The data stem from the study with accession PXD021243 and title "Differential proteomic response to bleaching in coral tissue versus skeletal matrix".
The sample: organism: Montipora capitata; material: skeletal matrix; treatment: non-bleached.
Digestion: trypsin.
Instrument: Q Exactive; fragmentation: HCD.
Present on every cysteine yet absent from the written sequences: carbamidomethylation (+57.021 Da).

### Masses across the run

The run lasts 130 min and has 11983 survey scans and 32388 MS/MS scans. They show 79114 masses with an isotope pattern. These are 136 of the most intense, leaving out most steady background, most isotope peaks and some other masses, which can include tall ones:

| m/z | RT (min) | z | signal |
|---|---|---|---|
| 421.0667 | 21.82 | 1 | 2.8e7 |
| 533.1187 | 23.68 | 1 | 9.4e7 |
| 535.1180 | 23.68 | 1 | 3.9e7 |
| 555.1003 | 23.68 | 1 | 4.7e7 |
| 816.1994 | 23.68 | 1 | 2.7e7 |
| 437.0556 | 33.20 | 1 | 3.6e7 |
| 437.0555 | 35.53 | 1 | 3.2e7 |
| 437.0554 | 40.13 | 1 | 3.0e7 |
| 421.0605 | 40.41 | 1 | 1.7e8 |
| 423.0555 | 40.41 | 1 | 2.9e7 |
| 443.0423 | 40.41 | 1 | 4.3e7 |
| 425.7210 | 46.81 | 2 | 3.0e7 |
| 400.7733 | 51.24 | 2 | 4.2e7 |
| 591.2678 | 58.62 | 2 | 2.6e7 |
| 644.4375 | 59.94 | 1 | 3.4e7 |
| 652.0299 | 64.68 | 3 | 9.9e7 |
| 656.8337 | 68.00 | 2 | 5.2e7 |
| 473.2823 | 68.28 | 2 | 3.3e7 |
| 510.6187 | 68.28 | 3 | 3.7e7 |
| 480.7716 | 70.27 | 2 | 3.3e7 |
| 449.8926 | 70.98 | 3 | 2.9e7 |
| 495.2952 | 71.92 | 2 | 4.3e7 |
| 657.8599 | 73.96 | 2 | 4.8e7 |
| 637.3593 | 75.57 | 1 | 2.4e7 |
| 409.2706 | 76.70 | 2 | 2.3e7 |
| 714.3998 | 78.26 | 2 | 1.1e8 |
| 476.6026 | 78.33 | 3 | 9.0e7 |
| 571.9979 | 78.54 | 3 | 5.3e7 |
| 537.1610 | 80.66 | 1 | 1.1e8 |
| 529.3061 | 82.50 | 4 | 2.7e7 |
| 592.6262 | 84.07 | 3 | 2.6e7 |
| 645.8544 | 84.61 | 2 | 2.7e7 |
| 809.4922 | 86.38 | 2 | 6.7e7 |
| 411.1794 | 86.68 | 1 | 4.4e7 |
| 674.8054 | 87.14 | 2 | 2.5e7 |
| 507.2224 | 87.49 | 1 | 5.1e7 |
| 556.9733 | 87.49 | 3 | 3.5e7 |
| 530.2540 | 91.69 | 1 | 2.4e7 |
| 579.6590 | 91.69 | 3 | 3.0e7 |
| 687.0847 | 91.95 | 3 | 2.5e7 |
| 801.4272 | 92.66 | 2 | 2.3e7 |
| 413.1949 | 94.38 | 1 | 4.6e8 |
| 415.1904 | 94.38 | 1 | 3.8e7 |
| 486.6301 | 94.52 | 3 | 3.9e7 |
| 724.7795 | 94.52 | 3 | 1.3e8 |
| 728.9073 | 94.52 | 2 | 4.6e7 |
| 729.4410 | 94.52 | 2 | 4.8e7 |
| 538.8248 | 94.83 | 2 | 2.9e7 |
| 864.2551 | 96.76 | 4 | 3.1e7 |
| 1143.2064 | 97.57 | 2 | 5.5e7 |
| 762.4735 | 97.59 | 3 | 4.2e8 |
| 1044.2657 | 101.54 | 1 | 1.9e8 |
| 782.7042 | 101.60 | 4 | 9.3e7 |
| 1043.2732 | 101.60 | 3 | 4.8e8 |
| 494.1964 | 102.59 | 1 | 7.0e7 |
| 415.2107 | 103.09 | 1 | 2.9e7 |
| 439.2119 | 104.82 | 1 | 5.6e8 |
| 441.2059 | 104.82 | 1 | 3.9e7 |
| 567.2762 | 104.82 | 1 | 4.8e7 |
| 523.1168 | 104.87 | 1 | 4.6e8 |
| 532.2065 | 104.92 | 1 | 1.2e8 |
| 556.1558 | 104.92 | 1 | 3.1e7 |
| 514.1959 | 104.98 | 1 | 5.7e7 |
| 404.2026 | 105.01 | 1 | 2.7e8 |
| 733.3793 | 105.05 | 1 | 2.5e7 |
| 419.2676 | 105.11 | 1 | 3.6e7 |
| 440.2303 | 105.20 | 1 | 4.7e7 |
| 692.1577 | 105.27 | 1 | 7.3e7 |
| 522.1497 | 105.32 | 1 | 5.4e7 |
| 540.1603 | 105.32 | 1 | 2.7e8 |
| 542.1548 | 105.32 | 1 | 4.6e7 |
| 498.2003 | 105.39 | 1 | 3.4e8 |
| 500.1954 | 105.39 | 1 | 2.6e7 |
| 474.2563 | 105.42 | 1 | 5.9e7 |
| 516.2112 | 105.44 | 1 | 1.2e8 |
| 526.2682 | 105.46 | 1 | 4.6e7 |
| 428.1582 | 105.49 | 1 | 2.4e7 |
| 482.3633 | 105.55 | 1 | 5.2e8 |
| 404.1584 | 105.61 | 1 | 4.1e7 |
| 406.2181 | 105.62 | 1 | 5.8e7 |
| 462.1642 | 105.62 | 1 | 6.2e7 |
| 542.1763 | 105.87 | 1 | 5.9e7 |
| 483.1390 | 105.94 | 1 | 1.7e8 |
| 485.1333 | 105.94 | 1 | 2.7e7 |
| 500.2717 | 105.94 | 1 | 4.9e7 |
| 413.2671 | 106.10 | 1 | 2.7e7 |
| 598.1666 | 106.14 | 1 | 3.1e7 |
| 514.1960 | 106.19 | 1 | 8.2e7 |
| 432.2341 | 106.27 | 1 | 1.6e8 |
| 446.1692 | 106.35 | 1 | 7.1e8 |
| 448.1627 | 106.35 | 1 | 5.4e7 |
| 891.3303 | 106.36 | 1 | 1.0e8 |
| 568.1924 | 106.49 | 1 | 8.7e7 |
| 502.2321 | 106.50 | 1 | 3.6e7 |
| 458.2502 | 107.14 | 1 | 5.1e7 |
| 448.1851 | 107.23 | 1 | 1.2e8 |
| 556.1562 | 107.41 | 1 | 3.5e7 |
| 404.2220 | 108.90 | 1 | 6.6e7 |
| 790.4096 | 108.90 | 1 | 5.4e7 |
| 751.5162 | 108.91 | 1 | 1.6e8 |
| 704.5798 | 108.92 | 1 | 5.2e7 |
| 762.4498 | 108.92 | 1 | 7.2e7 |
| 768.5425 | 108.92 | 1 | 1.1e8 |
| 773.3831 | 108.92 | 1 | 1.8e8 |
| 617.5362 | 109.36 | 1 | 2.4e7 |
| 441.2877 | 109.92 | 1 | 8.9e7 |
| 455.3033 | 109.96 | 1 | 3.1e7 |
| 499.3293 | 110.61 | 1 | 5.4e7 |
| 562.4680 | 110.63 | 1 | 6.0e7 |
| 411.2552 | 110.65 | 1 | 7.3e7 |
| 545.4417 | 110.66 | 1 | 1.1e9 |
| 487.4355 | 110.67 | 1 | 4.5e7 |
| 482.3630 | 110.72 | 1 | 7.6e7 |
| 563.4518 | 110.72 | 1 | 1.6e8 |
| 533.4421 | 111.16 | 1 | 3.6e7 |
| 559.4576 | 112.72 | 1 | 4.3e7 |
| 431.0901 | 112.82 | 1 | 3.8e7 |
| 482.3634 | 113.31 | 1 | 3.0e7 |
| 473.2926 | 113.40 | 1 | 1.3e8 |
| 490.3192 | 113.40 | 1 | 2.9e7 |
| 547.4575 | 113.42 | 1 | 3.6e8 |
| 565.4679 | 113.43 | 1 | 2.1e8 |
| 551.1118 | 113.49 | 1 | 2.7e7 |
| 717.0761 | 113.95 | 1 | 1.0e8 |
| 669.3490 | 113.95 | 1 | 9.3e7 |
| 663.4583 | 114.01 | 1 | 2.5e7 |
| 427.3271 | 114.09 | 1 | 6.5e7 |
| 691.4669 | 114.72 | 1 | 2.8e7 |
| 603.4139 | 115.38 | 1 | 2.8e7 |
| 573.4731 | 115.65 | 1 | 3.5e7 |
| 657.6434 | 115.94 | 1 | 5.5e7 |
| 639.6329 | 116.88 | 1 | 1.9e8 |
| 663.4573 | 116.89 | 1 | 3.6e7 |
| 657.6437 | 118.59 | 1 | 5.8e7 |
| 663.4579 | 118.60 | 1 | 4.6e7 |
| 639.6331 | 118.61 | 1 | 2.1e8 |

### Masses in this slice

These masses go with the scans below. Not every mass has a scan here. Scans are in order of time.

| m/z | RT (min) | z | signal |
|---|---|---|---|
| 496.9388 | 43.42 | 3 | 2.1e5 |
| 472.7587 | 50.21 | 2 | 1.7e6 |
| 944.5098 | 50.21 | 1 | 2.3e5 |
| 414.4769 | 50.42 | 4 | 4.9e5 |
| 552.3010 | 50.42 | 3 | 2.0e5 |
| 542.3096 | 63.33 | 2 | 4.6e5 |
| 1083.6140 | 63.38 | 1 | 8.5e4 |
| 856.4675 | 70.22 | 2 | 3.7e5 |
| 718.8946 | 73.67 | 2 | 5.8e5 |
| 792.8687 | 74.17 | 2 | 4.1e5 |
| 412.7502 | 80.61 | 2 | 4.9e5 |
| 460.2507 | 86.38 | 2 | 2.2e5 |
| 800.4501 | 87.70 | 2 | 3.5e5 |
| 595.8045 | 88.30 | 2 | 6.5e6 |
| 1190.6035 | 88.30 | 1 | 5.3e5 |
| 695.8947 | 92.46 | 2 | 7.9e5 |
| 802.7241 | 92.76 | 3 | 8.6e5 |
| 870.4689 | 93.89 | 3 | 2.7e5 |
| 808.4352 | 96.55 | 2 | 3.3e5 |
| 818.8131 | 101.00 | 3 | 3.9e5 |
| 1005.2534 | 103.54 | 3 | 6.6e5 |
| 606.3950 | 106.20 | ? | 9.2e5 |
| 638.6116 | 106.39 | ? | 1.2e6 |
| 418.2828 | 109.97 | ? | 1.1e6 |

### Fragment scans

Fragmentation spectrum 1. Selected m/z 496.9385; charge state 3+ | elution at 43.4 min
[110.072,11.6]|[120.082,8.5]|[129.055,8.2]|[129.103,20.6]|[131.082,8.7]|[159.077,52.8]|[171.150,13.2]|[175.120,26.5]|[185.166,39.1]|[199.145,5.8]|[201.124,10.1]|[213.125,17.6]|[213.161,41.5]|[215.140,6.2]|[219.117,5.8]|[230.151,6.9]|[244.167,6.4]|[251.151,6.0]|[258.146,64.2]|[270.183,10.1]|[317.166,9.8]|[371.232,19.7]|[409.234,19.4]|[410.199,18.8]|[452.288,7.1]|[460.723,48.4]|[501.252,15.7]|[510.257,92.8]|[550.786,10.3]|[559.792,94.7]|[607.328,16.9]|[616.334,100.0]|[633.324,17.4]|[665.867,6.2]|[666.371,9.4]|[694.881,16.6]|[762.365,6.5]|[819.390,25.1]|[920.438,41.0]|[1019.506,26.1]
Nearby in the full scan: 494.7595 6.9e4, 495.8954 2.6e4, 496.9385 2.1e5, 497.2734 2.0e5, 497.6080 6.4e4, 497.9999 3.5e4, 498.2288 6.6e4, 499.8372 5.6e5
Peaks accounted for: 175.120 = y(1)+ +R, 409.234 = y(3)+ +PH, 633.324 = y(5)+ +HS, 317.166 = y(5)++, 762.365 = y(6)+ +E, 819.390 = y(7)+ +G, 410.199 = y(7)++, 920.438 = y(8)+ +T, 460.723 = y(8)++, 1019.506 = y(9)+ +V, 510.257 = y(9)++, 559.792 = y(10)++ +V, 616.334 = y(11)++ +L, 665.867 = y(12)++ +V, 159.077 = b(2)+ +TG, 258.146 = b(3)+ +V, 371.232 = b(4)+ +L, 501.252 = y(9)-H2O++, 550.786 = y(10)-H2O++, 607.328 = y(11)-H2O++, 452.288 = b(5)-H2O+, 131.082 = a(2)+, 230.151 = a(3)+, 171.150 = internal-VV-CO, 185.166 = internal-VL-CO, 199.145 = internal-VV, 201.124 = internal-VT, 213.161 = internal-VL, 270.183 = internal-GVL, 110.072 = imm(H), 666.371 = y(12)++ 13C
Call: TGVLVVTGEHSPHR - almost certain

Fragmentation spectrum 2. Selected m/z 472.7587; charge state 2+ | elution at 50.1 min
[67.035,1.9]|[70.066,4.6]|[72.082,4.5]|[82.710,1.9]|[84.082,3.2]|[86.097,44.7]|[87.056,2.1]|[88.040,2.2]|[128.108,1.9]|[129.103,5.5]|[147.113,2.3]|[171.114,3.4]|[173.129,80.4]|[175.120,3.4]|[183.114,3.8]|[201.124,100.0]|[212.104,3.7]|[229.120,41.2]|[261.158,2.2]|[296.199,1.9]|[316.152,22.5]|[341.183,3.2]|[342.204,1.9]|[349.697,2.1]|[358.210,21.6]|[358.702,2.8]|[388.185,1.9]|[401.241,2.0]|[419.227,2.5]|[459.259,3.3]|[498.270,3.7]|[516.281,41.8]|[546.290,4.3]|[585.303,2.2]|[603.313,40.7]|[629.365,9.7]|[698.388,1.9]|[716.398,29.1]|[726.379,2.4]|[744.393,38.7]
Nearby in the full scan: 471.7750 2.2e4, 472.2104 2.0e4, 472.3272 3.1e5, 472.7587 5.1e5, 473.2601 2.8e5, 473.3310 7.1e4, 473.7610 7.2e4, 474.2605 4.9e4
Peaks accounted for: 147.113 = y(1)+ +K, 419.227 = y(5)+, 516.281 = y(6)+ +P, 629.365 = y(7)+ +L, 744.393 = y(8)+ +D, 201.124 = b(2)+ +SI, 316.152 = b(3)+ +D, 129.103 = y(1)-H2O+, 498.270 = y(6)-H2O+, 726.379 = y(8)-H2O+, 183.114 = b(2)-H2O+, 173.129 = a(2)+, 212.104 = internal-PGG, 229.120 = internal-ID, 342.204 = internal-IDL, 70.066 = imm(P), 84.082 = imm(K-NH3), 86.097 = imm(L/I), 88.040 = imm(D)
Call: SIDLPGGGTK - almost certain

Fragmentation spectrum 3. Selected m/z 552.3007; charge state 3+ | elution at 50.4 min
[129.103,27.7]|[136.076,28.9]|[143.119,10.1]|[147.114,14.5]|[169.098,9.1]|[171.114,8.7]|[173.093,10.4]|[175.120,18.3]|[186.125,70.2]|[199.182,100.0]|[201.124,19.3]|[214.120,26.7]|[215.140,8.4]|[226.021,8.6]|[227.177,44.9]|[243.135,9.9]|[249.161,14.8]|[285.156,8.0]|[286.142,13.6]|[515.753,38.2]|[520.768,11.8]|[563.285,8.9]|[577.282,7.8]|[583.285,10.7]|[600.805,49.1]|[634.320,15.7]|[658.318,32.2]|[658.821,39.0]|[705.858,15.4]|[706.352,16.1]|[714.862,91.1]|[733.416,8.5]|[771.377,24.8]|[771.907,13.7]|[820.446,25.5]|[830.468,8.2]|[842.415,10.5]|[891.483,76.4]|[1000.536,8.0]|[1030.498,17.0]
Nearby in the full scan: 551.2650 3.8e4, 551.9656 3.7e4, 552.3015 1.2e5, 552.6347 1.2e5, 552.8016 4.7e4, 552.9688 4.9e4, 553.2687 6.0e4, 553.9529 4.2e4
Peaks accounted for: 175.120 = y(1)+ +R, 563.285 = y(4)+ +NHH, 634.320 = y(5)+ +A, 771.377 = y(6)+ +H, 842.415 = y(7)+ +A, 1030.498 = y(9)+ +ST, 515.753 = y(9)++, 600.805 = y(11)++ +GI, 658.318 = y(12)++ +D, 714.862 = y(13)++ +L, 227.177 = b(2)+ +LL, 705.858 = y(13)-H2O++, 706.352 = y(13)-NH3++, 199.182 = a(2)+, 143.119 = internal-GI-CO, 171.114 = internal-GI, 173.093 = internal-TA, 201.124 = internal-IS, 286.142 = internal-LDG, 658.821 = y(12)++ 13C
Call: LLLDGISTAHANHHR - almost certain

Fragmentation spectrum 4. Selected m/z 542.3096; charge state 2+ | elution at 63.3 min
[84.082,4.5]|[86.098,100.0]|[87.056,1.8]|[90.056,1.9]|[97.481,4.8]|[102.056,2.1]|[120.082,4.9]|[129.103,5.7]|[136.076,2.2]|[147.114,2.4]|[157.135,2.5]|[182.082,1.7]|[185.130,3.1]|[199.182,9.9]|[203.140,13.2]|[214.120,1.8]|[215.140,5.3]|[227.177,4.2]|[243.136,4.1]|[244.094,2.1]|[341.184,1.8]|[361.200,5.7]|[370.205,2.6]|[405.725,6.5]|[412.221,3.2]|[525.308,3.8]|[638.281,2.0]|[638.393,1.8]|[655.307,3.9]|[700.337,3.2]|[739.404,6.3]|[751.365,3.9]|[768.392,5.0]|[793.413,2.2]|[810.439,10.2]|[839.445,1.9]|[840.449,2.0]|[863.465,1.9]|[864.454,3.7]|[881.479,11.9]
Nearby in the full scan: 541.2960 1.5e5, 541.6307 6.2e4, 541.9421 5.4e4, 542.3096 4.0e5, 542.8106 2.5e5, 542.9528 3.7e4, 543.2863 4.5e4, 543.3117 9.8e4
Peaks accounted for: 90.056 = y(1)+ +A, 203.140 = y(2)+ +I, 227.177 = b(2)+ +II, 739.404 = b(7)+, 810.439 = b(8)+ +A, 881.479 = b(9)+ +A, 185.130 = y(2)-H2O+, 793.413 = b(8)-NH3+, 863.465 = b(9)-H2O+, 864.454 = b(9)-NH3+, 199.182 = a(2)+, 214.120 = internal-AAA, 244.094 = internal-NE, 341.184 = internal-PTAA, 412.221 = internal-PTAAA, 525.308 = internal-PTAAAI, 86.098 = imm(L/I), 87.056 = imm(N), 102.056 = imm(E)
Call: IINEPTAAAIA - highly likely

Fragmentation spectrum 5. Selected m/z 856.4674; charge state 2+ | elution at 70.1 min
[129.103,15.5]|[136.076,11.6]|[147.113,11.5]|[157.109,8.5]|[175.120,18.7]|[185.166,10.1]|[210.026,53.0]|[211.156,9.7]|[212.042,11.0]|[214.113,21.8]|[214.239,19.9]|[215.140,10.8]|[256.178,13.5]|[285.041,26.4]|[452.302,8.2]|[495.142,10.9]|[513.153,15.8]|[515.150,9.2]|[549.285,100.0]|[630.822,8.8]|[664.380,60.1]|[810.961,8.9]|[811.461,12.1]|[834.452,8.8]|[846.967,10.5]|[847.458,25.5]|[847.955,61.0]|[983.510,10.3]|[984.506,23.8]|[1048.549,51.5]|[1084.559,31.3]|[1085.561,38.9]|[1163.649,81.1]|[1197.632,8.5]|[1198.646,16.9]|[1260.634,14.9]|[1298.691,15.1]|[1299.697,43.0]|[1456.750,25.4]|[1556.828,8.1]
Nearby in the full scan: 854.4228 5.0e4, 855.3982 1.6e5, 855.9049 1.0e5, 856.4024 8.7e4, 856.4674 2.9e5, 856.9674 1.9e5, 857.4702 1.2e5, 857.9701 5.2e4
Peaks accounted for: 175.120 = y(1)+ +R, 549.285 = y(4)+ +LTC, 1048.549 = y(9)+, 1260.634 = y(11)+ +PD, 630.822 = y(11)++, 1456.750 = y(13)+ +PV, 256.178 = b(2)+ +RV, 452.302 = b(4)+ +PV, 664.380 = b(6)+ +PD, 1163.649 = b(11)+, 157.109 = y(1)-H2O+, 847.458 = precursor-H2O++, 847.955 = precursor-NH3++, 215.140 = internal-LT
Call: RVPVPDVSVVDLTCR - highly likely

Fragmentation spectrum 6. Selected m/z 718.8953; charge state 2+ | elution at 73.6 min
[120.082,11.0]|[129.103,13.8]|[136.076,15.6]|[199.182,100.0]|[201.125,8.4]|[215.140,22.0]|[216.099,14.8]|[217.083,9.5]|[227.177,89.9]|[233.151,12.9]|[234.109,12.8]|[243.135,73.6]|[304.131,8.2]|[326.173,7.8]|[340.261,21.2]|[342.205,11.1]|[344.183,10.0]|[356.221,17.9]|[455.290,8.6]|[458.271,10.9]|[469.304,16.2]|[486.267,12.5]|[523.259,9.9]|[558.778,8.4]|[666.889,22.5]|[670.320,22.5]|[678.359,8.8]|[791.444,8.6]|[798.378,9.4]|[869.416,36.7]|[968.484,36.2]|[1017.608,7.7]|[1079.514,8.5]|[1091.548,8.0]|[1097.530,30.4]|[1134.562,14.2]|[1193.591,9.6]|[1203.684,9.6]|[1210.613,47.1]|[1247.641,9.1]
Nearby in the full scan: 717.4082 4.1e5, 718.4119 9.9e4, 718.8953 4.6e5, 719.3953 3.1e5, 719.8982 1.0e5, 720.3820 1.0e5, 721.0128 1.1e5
Peaks accounted for: 234.109 = y(2)+ +NT, 670.320 = y(6)+, 798.378 = y(7)+ +Q, 869.416 = y(8)+ +A, 968.484 = y(9)+ +V, 1097.530 = y(10)+ +E, 1210.613 = y(11)+ +L, 227.177 = b(2)+ +LI, 340.261 = b(3)+ +L, 469.304 = b(4)+ +E, 1017.608 = b(9)+, 1203.684 = b(11)+ +GE, 216.099 = y(2)-H2O+, 217.083 = y(2)-NH3+, 1079.514 = y(10)-H2O+, 1193.591 = y(11)-NH3+, 199.182 = a(2)+, 215.140 = internal-LE-CO, 243.135 = internal-LE, 342.205 = internal-LEV, 356.221 = internal-ILE, 455.290 = internal-ILEV
Call: LILEVAQHLGENT - almost certain

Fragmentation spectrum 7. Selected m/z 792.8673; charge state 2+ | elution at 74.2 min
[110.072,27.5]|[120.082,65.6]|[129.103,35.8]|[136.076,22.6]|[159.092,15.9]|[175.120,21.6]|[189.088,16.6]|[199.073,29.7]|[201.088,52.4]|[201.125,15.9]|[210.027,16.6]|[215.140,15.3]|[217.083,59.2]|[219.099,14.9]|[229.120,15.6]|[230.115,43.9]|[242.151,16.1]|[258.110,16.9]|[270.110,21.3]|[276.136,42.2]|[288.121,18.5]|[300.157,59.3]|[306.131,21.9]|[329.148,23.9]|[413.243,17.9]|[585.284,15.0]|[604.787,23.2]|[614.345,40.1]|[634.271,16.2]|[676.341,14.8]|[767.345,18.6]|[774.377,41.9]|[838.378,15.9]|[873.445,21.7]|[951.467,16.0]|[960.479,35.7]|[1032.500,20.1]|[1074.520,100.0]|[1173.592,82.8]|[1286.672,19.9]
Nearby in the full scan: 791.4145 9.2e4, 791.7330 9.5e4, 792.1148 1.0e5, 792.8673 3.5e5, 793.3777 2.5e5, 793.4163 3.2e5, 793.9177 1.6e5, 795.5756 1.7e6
Peaks accounted for: 219.099 = y(2)+ +EA, 306.131 = y(3)+ +S, 634.271 = y(6)+ +QEA, 276.136 = b(2)+ +FQ, 767.345 = b(7)+, 838.378 = b(8)+ +A, 951.467 = b(9)+ +L, 201.088 = y(2)-H2O+, 288.121 = y(3)-H2O+, 774.377 = b(8)-CH4SO+, 329.148 = internal-QEA, 120.082 = imm(F)
Call: FQSSAVM(ox)ALQEASEA - highly likely

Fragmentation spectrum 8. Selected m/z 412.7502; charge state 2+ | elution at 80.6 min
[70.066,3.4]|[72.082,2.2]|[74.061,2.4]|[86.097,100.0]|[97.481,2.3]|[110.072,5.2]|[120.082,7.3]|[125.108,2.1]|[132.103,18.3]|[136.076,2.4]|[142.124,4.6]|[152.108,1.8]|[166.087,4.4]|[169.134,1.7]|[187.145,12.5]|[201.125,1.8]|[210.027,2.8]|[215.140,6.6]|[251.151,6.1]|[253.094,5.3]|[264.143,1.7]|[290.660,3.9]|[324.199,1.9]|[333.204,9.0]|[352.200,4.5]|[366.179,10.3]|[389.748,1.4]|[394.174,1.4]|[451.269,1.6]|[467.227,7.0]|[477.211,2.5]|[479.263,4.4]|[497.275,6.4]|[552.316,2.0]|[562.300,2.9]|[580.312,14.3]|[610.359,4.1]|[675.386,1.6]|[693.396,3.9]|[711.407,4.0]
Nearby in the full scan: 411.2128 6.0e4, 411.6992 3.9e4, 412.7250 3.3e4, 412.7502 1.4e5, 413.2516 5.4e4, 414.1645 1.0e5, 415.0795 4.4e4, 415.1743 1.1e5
Peaks accounted for: 132.103 = y(1)+ +L, 497.275 = y(4)+ +HDL, 610.359 = y(5)+ +L, 711.407 = y(6)+ +T, 215.140 = b(2)+ +LT, 580.312 = b(5)+ +LHD, 290.660 = b(5)++, 693.396 = b(6)+ +L, 479.263 = y(4)-H2O+, 562.300 = b(5)-H2O+, 675.386 = b(6)-H2O+, 187.145 = a(2)+, 552.316 = a(5)+, 251.151 = internal-LH, 253.094 = internal-HD, 352.200 = internal-TLH, 366.179 = internal-LHD, 467.227 = internal-TLHD, 74.061 = imm(T), 86.097 = imm(L/I), 110.072 = imm(H)
Call: LTLHDLL - almost certain

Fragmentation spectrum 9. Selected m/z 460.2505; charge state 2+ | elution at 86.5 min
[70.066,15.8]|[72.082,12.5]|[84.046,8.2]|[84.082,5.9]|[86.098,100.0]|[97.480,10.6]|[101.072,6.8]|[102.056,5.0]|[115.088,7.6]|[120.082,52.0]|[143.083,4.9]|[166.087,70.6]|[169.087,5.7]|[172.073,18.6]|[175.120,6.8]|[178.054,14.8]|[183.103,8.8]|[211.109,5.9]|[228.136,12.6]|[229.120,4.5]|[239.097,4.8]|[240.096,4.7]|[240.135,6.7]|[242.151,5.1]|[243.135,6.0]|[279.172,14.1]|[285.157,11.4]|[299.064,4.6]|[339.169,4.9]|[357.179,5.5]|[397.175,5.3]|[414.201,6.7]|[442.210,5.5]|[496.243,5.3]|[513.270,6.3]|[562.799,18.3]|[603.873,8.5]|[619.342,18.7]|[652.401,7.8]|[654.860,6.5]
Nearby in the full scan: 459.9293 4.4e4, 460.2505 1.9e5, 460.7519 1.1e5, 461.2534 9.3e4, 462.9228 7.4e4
Peaks accounted for: 166.087 = y(1)+ +F, 279.172 = y(2)+ +L, 172.073 = b(2)+ +GN, 285.157 = b(3)+ +L, 414.201 = b(4)+ +E, 513.270 = b(5)+ +V, 397.175 = b(4)-NH3+, 496.243 = b(5)-NH3+, 211.109 = internal-EV-H2O, 228.136 = internal-NL, 229.120 = internal-EV, 242.151 = internal-QL, 243.135 = internal-LE, 339.169 = internal-NLE-H2O, 357.179 = internal-NLE, 72.082 = imm(V), 84.046 = imm(E-H2O), 86.098 = imm(L/I), 101.072 = imm(Q), 102.056 = imm(E), 120.082 = imm(F)
Call: GNLEVQLF - almost certain

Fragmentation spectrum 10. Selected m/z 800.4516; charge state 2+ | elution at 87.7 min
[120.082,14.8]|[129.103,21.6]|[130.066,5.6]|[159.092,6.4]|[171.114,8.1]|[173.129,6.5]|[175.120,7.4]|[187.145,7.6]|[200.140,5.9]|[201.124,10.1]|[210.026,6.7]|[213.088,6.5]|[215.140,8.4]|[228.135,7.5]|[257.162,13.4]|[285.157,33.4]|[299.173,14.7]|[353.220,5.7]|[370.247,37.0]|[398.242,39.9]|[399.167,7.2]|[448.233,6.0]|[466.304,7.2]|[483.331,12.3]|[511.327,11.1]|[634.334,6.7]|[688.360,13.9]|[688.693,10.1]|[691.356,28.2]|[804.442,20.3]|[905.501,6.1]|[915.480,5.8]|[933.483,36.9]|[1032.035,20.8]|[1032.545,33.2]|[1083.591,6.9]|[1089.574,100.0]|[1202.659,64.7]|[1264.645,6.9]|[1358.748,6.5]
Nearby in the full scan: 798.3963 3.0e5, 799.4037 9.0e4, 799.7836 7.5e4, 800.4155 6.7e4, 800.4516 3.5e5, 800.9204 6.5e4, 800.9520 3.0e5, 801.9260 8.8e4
Peaks accounted for: 175.120 = y(1)+ +R, 448.233 = y(3)+ +WS, 634.334 = y(5)+ +SV, 691.356 = y(6)+ +G, 804.442 = y(7)+ +L, 933.483 = y(8)+ +E, 1032.545 = y(9)+ +V, 1089.574 = y(10)+ +G, 1202.659 = y(11)+ +I, 1358.748 = y(13)+ +GV, 171.114 = b(2)+ +IG, 299.173 = b(4)+ +AG, 398.242 = b(5)+ +V, 511.327 = b(6)+ +I, 915.480 = y(8)-H2O+, 370.247 = a(5)+, 483.331 = a(6)+, 228.135 = internal-AGV, 285.157 = internal-GAGV, 159.092 = imm(W)
Call: IGAGVIGVELGSVWSR - almost certain

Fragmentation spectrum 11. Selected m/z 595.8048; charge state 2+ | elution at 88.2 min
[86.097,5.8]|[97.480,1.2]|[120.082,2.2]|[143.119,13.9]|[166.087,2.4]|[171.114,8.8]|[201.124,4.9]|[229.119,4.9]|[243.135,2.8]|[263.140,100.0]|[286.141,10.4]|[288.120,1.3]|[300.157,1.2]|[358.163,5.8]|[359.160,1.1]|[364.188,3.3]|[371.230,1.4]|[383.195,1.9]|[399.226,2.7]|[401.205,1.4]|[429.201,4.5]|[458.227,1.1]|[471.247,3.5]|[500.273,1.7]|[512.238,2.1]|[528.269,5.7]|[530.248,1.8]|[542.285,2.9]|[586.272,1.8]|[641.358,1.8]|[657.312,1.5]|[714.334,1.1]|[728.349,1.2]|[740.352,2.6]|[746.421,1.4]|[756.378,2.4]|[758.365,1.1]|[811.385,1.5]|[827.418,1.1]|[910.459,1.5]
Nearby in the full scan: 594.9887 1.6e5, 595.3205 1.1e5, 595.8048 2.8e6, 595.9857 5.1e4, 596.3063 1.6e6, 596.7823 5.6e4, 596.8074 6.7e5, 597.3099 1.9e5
Peaks accounted for: 166.087 = y(1)+ +F, 263.140 = y(2)+ +P, 364.188 = y(3)+ +T, 171.114 = b(2)+ +AV, 286.141 = b(3)+ +D, 399.226 = b(4)+ +L, 528.269 = b(5)+ +E, 641.358 = b(6)+ +L, 756.378 = b(7)+ +D, 827.418 = b(8)+ +A, 910.459 = b(9)-H2O+, 143.119 = a(2)+, 371.230 = a(4)+, 500.273 = a(5)+, 201.124 = internal-DL-CO, 229.119 = internal-DL, 243.135 = internal-LE, 288.120 = internal-DAT, 300.157 = internal-LDA, 358.163 = internal-DLE, 401.205 = internal-LDAT, 429.201 = internal-ELDA, 471.247 = internal-DLEL, 86.097 = imm(L/I), 120.082 = imm(F)
Call: AVDLELDATPF - almost certain

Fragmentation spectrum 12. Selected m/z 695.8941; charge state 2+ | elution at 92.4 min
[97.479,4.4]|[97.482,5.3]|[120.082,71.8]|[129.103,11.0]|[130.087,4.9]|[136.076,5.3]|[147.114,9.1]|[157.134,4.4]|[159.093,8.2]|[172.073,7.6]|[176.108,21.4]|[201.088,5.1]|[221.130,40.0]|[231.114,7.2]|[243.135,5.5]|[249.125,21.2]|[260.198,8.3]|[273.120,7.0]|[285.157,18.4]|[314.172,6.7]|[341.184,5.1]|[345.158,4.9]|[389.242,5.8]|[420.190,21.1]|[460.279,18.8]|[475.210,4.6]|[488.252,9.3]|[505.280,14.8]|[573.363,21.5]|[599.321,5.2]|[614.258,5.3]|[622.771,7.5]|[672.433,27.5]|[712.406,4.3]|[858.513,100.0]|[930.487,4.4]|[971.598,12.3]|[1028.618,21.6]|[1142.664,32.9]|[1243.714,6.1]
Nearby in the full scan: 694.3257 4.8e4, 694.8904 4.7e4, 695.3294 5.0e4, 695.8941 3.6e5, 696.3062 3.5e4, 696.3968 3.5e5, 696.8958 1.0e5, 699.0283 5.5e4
Peaks accounted for: 147.114 = y(1)+ +K, 260.198 = y(2)+ +L, 389.242 = y(3)+ +E, 460.279 = y(4)+ +A, 573.363 = y(5)+ +L, 672.433 = y(6)+ +V, 858.513 = y(7)+ +W, 971.598 = y(8)+ +I, 1028.618 = y(9)+ +G, 1142.664 = y(10)+ +N, 1243.714 = y(11)+ +T, 249.125 = b(2)+ +FT, 420.190 = b(4)+ +NG, 129.103 = y(1)-H2O+, 130.087 = y(1)-NH3+, 231.114 = b(2)-H2O+, 345.158 = b(3)-H2O+, 221.130 = a(2)+, 172.073 = internal-NG, 201.088 = internal-AE, 243.135 = internal-EL, 273.120 = internal-TNG, 285.157 = internal-NGI, 314.172 = internal-LAE, 120.082 = imm(F), 159.093 = imm(W)
Call: FTNGIWVLAELK - almost certain

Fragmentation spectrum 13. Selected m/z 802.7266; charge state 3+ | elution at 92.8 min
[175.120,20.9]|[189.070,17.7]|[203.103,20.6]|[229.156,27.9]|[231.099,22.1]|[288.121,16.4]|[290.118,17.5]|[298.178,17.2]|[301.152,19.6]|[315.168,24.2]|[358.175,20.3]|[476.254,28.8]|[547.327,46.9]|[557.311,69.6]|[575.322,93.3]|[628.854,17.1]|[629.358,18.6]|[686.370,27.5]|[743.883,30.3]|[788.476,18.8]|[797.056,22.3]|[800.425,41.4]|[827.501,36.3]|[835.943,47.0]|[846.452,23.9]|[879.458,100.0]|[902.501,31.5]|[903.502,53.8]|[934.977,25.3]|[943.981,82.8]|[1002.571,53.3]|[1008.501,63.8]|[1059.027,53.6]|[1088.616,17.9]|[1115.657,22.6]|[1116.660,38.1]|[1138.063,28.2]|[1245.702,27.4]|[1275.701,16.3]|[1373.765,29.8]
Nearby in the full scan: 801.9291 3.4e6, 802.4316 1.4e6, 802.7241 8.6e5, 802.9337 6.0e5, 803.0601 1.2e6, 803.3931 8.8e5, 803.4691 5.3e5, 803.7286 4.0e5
Peaks accounted for: 175.120 = y(1)+ +R, 628.854 = y(10)++, 686.370 = y(11)++ +D, 743.883 = y(12)++ +D, 800.425 = y(13)++ +I, 835.943 = y(14)++ +A, 879.458 = y(15)++ +S, 943.981 = y(16)++ +E, 1008.501 = y(17)++ +E, 1138.063 = y(20)++ +GTT, 189.070 = b(2)+ +MG, 290.118 = b(3)+ +T, 934.977 = y(16)-H2O++, 797.056 = precursor-NH3+++, 203.103 = internal-TT, 231.099 = internal-TE, 288.121 = internal-ESA, 629.358 = y(10)++ 13C
Call: MGTTEESAIDDLDEILNIRDR - almost certain

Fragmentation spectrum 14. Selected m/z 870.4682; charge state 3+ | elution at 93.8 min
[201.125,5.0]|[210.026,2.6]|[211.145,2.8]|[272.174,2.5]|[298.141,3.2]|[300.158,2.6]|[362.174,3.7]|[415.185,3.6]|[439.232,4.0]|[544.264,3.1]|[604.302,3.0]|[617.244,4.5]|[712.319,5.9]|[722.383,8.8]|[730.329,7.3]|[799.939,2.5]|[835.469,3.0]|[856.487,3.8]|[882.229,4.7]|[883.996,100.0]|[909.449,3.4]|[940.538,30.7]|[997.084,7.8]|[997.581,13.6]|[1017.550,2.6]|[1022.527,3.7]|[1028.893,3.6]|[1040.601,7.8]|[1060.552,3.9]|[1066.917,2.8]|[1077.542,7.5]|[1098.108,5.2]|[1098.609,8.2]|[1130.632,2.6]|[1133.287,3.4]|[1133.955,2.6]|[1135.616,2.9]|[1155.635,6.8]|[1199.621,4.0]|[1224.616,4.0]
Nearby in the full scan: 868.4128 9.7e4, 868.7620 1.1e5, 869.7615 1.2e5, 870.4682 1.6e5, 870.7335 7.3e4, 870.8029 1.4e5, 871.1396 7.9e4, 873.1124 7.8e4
Peaks accounted for: 1017.550 = y(9)+, 1130.632 = y(10)+ +L, 722.383 = y(13)++ +PTD, 835.469 = y(15)++ +LL, 883.996 = y(16)++ +P, 940.538 = y(17)++ +L, 997.084 = y(18)++ +L, 1040.601 = y(19)++ +S, 1098.108 = y(20)++ +D, 1155.635 = y(21)++ +D, 300.158 = b(3)+ +ADI, 415.185 = b(4)+ +D, 617.244 = b(6)+ +DS, 730.329 = b(7)+ +L, 712.319 = b(7)-H2O+, 201.125 = internal-SL, 211.145 = internal-LP, 997.581 = y(18)++ 13C, 1098.609 = y(20)++ 13C
Call: ADIDDSLLPLLPTDLASEAQSLRR - highly likely

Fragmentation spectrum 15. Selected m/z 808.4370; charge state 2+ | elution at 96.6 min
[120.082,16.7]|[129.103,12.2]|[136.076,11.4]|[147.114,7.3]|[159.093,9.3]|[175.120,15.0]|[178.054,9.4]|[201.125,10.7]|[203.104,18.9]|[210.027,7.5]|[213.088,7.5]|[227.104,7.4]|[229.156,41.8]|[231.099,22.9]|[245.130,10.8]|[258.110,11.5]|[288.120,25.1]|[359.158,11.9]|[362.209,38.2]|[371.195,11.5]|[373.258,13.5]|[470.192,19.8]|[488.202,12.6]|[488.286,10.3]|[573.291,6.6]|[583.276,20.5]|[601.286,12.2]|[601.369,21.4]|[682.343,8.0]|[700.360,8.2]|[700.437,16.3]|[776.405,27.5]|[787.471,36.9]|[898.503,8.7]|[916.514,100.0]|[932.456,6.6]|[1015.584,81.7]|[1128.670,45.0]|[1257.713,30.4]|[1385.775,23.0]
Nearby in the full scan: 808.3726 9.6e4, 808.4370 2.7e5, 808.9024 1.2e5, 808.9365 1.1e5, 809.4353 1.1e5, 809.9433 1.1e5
Peaks accounted for: 175.120 = y(1)+ +R, 373.258 = y(3)+ +VV, 488.286 = y(4)+ +D, 601.369 = y(5)+ +I, 700.437 = y(6)+ +V, 787.471 = y(7)+ +S, 916.514 = y(8)+ +E, 1015.584 = y(9)+ +V, 1128.670 = y(10)+ +L, 1257.713 = y(11)+ +E, 1385.775 = y(13)+ +GA, 231.099 = b(2)+ +TE, 288.120 = b(3)+ +G, 359.158 = b(4)+ +A, 488.202 = b(5)+ +E, 601.286 = b(6)+ +L, 700.360 = b(7)+ +V, 898.503 = y(8)-H2O+, 213.088 = b(2)-H2O+, 470.192 = b(5)-H2O+, 583.276 = b(6)-H2O+, 682.343 = b(7)-H2O+, 203.104 = a(2)+, 573.291 = a(6)+, 258.110 = internal-EGA, 371.195 = internal-GAEL
Call: TEGAELVESVIDVVR - almost certain

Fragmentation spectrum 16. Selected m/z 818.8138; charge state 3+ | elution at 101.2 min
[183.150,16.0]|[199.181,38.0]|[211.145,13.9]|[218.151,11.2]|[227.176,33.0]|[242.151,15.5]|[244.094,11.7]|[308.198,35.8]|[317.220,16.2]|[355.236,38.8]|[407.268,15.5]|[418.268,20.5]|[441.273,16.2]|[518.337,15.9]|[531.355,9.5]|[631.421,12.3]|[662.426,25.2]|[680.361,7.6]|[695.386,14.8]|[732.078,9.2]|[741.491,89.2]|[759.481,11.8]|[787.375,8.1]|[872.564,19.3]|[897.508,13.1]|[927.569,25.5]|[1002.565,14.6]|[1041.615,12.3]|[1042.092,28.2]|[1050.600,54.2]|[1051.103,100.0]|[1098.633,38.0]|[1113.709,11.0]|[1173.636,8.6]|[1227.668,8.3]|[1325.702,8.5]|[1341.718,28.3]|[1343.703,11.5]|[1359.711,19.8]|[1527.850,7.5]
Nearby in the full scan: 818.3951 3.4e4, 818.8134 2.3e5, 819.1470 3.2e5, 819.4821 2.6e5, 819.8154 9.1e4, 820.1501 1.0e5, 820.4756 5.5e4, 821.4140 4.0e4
Peaks accounted for: 218.151 = y(2)+ +AK, 317.220 = y(3)+ +V, 418.268 = y(4)+ +T, 531.355 = y(5)+ +L, 741.491 = y(7)+ +PL, 927.569 = y(8)+ +W, 1041.615 = y(9)+ +N, 1098.633 = y(10)+ +G, 1227.668 = y(11)+ +E, 1341.718 = y(12)+ +N, 1050.600 = y(19)++, 227.176 = b(2)+ +LL, 355.236 = b(3)+ +Q, 662.426 = b(6)+ +PPL, 759.481 = b(7)+ +P, 872.564 = b(8)+ +I, 1113.709 = b(10)+ +LQ, 1527.850 = b(14)+, 1042.092 = y(19)-NH3++, 199.181 = a(2)+, 183.150 = internal-PL-CO, 211.145 = internal-PL, 242.151 = internal-LQ, 244.094 = internal-NE, 308.198 = internal-PPL, 518.337 = internal-PPLPI, 631.421 = internal-PPLPIL, 1051.103 = y(19)++ 13C
Call: LLQPPLPILQNEGNWPLLTVAK - almost certain

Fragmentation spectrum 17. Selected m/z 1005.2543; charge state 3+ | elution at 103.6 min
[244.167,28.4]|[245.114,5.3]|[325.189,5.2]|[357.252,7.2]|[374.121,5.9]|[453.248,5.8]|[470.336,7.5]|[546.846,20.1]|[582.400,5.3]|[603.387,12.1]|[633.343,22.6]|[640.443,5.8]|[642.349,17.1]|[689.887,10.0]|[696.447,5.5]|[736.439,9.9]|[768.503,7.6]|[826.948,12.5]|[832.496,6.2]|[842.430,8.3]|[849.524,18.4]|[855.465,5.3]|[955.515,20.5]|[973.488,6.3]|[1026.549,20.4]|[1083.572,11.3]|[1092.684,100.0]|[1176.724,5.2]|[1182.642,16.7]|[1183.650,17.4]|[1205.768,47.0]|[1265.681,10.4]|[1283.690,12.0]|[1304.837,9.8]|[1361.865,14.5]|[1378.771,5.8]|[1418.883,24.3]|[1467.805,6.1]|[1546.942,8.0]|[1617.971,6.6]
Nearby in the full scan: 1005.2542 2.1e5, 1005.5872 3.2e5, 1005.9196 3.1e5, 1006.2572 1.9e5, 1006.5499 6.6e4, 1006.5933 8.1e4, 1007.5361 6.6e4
Peaks accounted for: 244.167 = y(2)+ +PK, 357.252 = y(3)+ +L, 470.336 = y(4)+ +L, 640.443 = y(6)+ +AV, 768.503 = y(7)+ +Q, 1092.684 = y(10)+ +PNI, 546.846 = y(10)++, 1205.768 = y(11)+ +L, 603.387 = y(11)++, 1304.837 = y(12)+ +V, 1361.865 = y(13)+ +G, 1418.883 = y(14)+ +G, 1546.942 = y(15)+ +Q, 1617.971 = y(16)+ +A, 374.121 = b(3)+ +DEE, 842.430 = b(7)+, 955.515 = b(8)+ +L, 1026.549 = b(9)+ +A, 1083.572 = b(10)+ +G, 1182.642 = b(11)+ +V, 1283.690 = b(12)+ +T, 642.349 = b(12)++, 1467.805 = b(14)+ +IA, 826.948 = b(16)++ +QG, 855.465 = b(17)++ +G, 1265.681 = b(12)-H2O+, 633.343 = b(12)-H2O++, 1378.771 = b(13)-H2O+, 689.887 = b(13)-H2O++, 325.189 = internal-LPN, 453.248 = internal-PNIQ, 1183.650 = b(11)+ 13C
Call: DEELNKLLAGVTIAQGGVLPNIQAVLLPK - almost certain

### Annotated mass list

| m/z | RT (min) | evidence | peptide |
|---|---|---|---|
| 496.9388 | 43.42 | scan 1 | TGVLVVTGEHSPHR |
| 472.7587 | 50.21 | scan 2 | SIDLPGGGTK |
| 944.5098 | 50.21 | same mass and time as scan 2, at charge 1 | SIDLPGGGTK |
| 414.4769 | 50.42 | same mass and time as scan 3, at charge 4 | LLLDGISTAHANHHR |
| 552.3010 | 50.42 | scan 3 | LLLDGISTAHANHHR |
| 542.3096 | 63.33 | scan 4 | IINEPTAAAIA |
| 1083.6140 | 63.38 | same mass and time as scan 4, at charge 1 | IINEPTAAAIA |
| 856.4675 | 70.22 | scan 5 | RVPVPDVSVVDLTCR |
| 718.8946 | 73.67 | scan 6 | LILEVAQHLGENT |
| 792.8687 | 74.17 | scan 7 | FQSSAVM(ox)ALQEASEA |
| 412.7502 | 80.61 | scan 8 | LTLHDLL |
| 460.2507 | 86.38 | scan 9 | GNLEVQLF |
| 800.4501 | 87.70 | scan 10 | IGAGVIGVELGSVWSR |
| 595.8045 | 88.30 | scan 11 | AVDLELDATPF |
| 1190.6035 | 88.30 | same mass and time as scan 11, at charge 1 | AVDLELDATPF |
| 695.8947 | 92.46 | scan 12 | FTNGIWVLAELK |
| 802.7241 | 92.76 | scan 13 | MGTTEESAIDDLDEILNIRDR |
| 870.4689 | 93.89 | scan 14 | ADIDDSLLPLLPTDLASEAQSLRR |
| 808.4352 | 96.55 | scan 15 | TEGAELVESVIDVVR |
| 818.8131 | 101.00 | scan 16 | LLQPPLPILQNEGNWPLLTVAK |
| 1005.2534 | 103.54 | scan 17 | DEELNKLLAGVTIAQGGVLPNIQAVLLPK |
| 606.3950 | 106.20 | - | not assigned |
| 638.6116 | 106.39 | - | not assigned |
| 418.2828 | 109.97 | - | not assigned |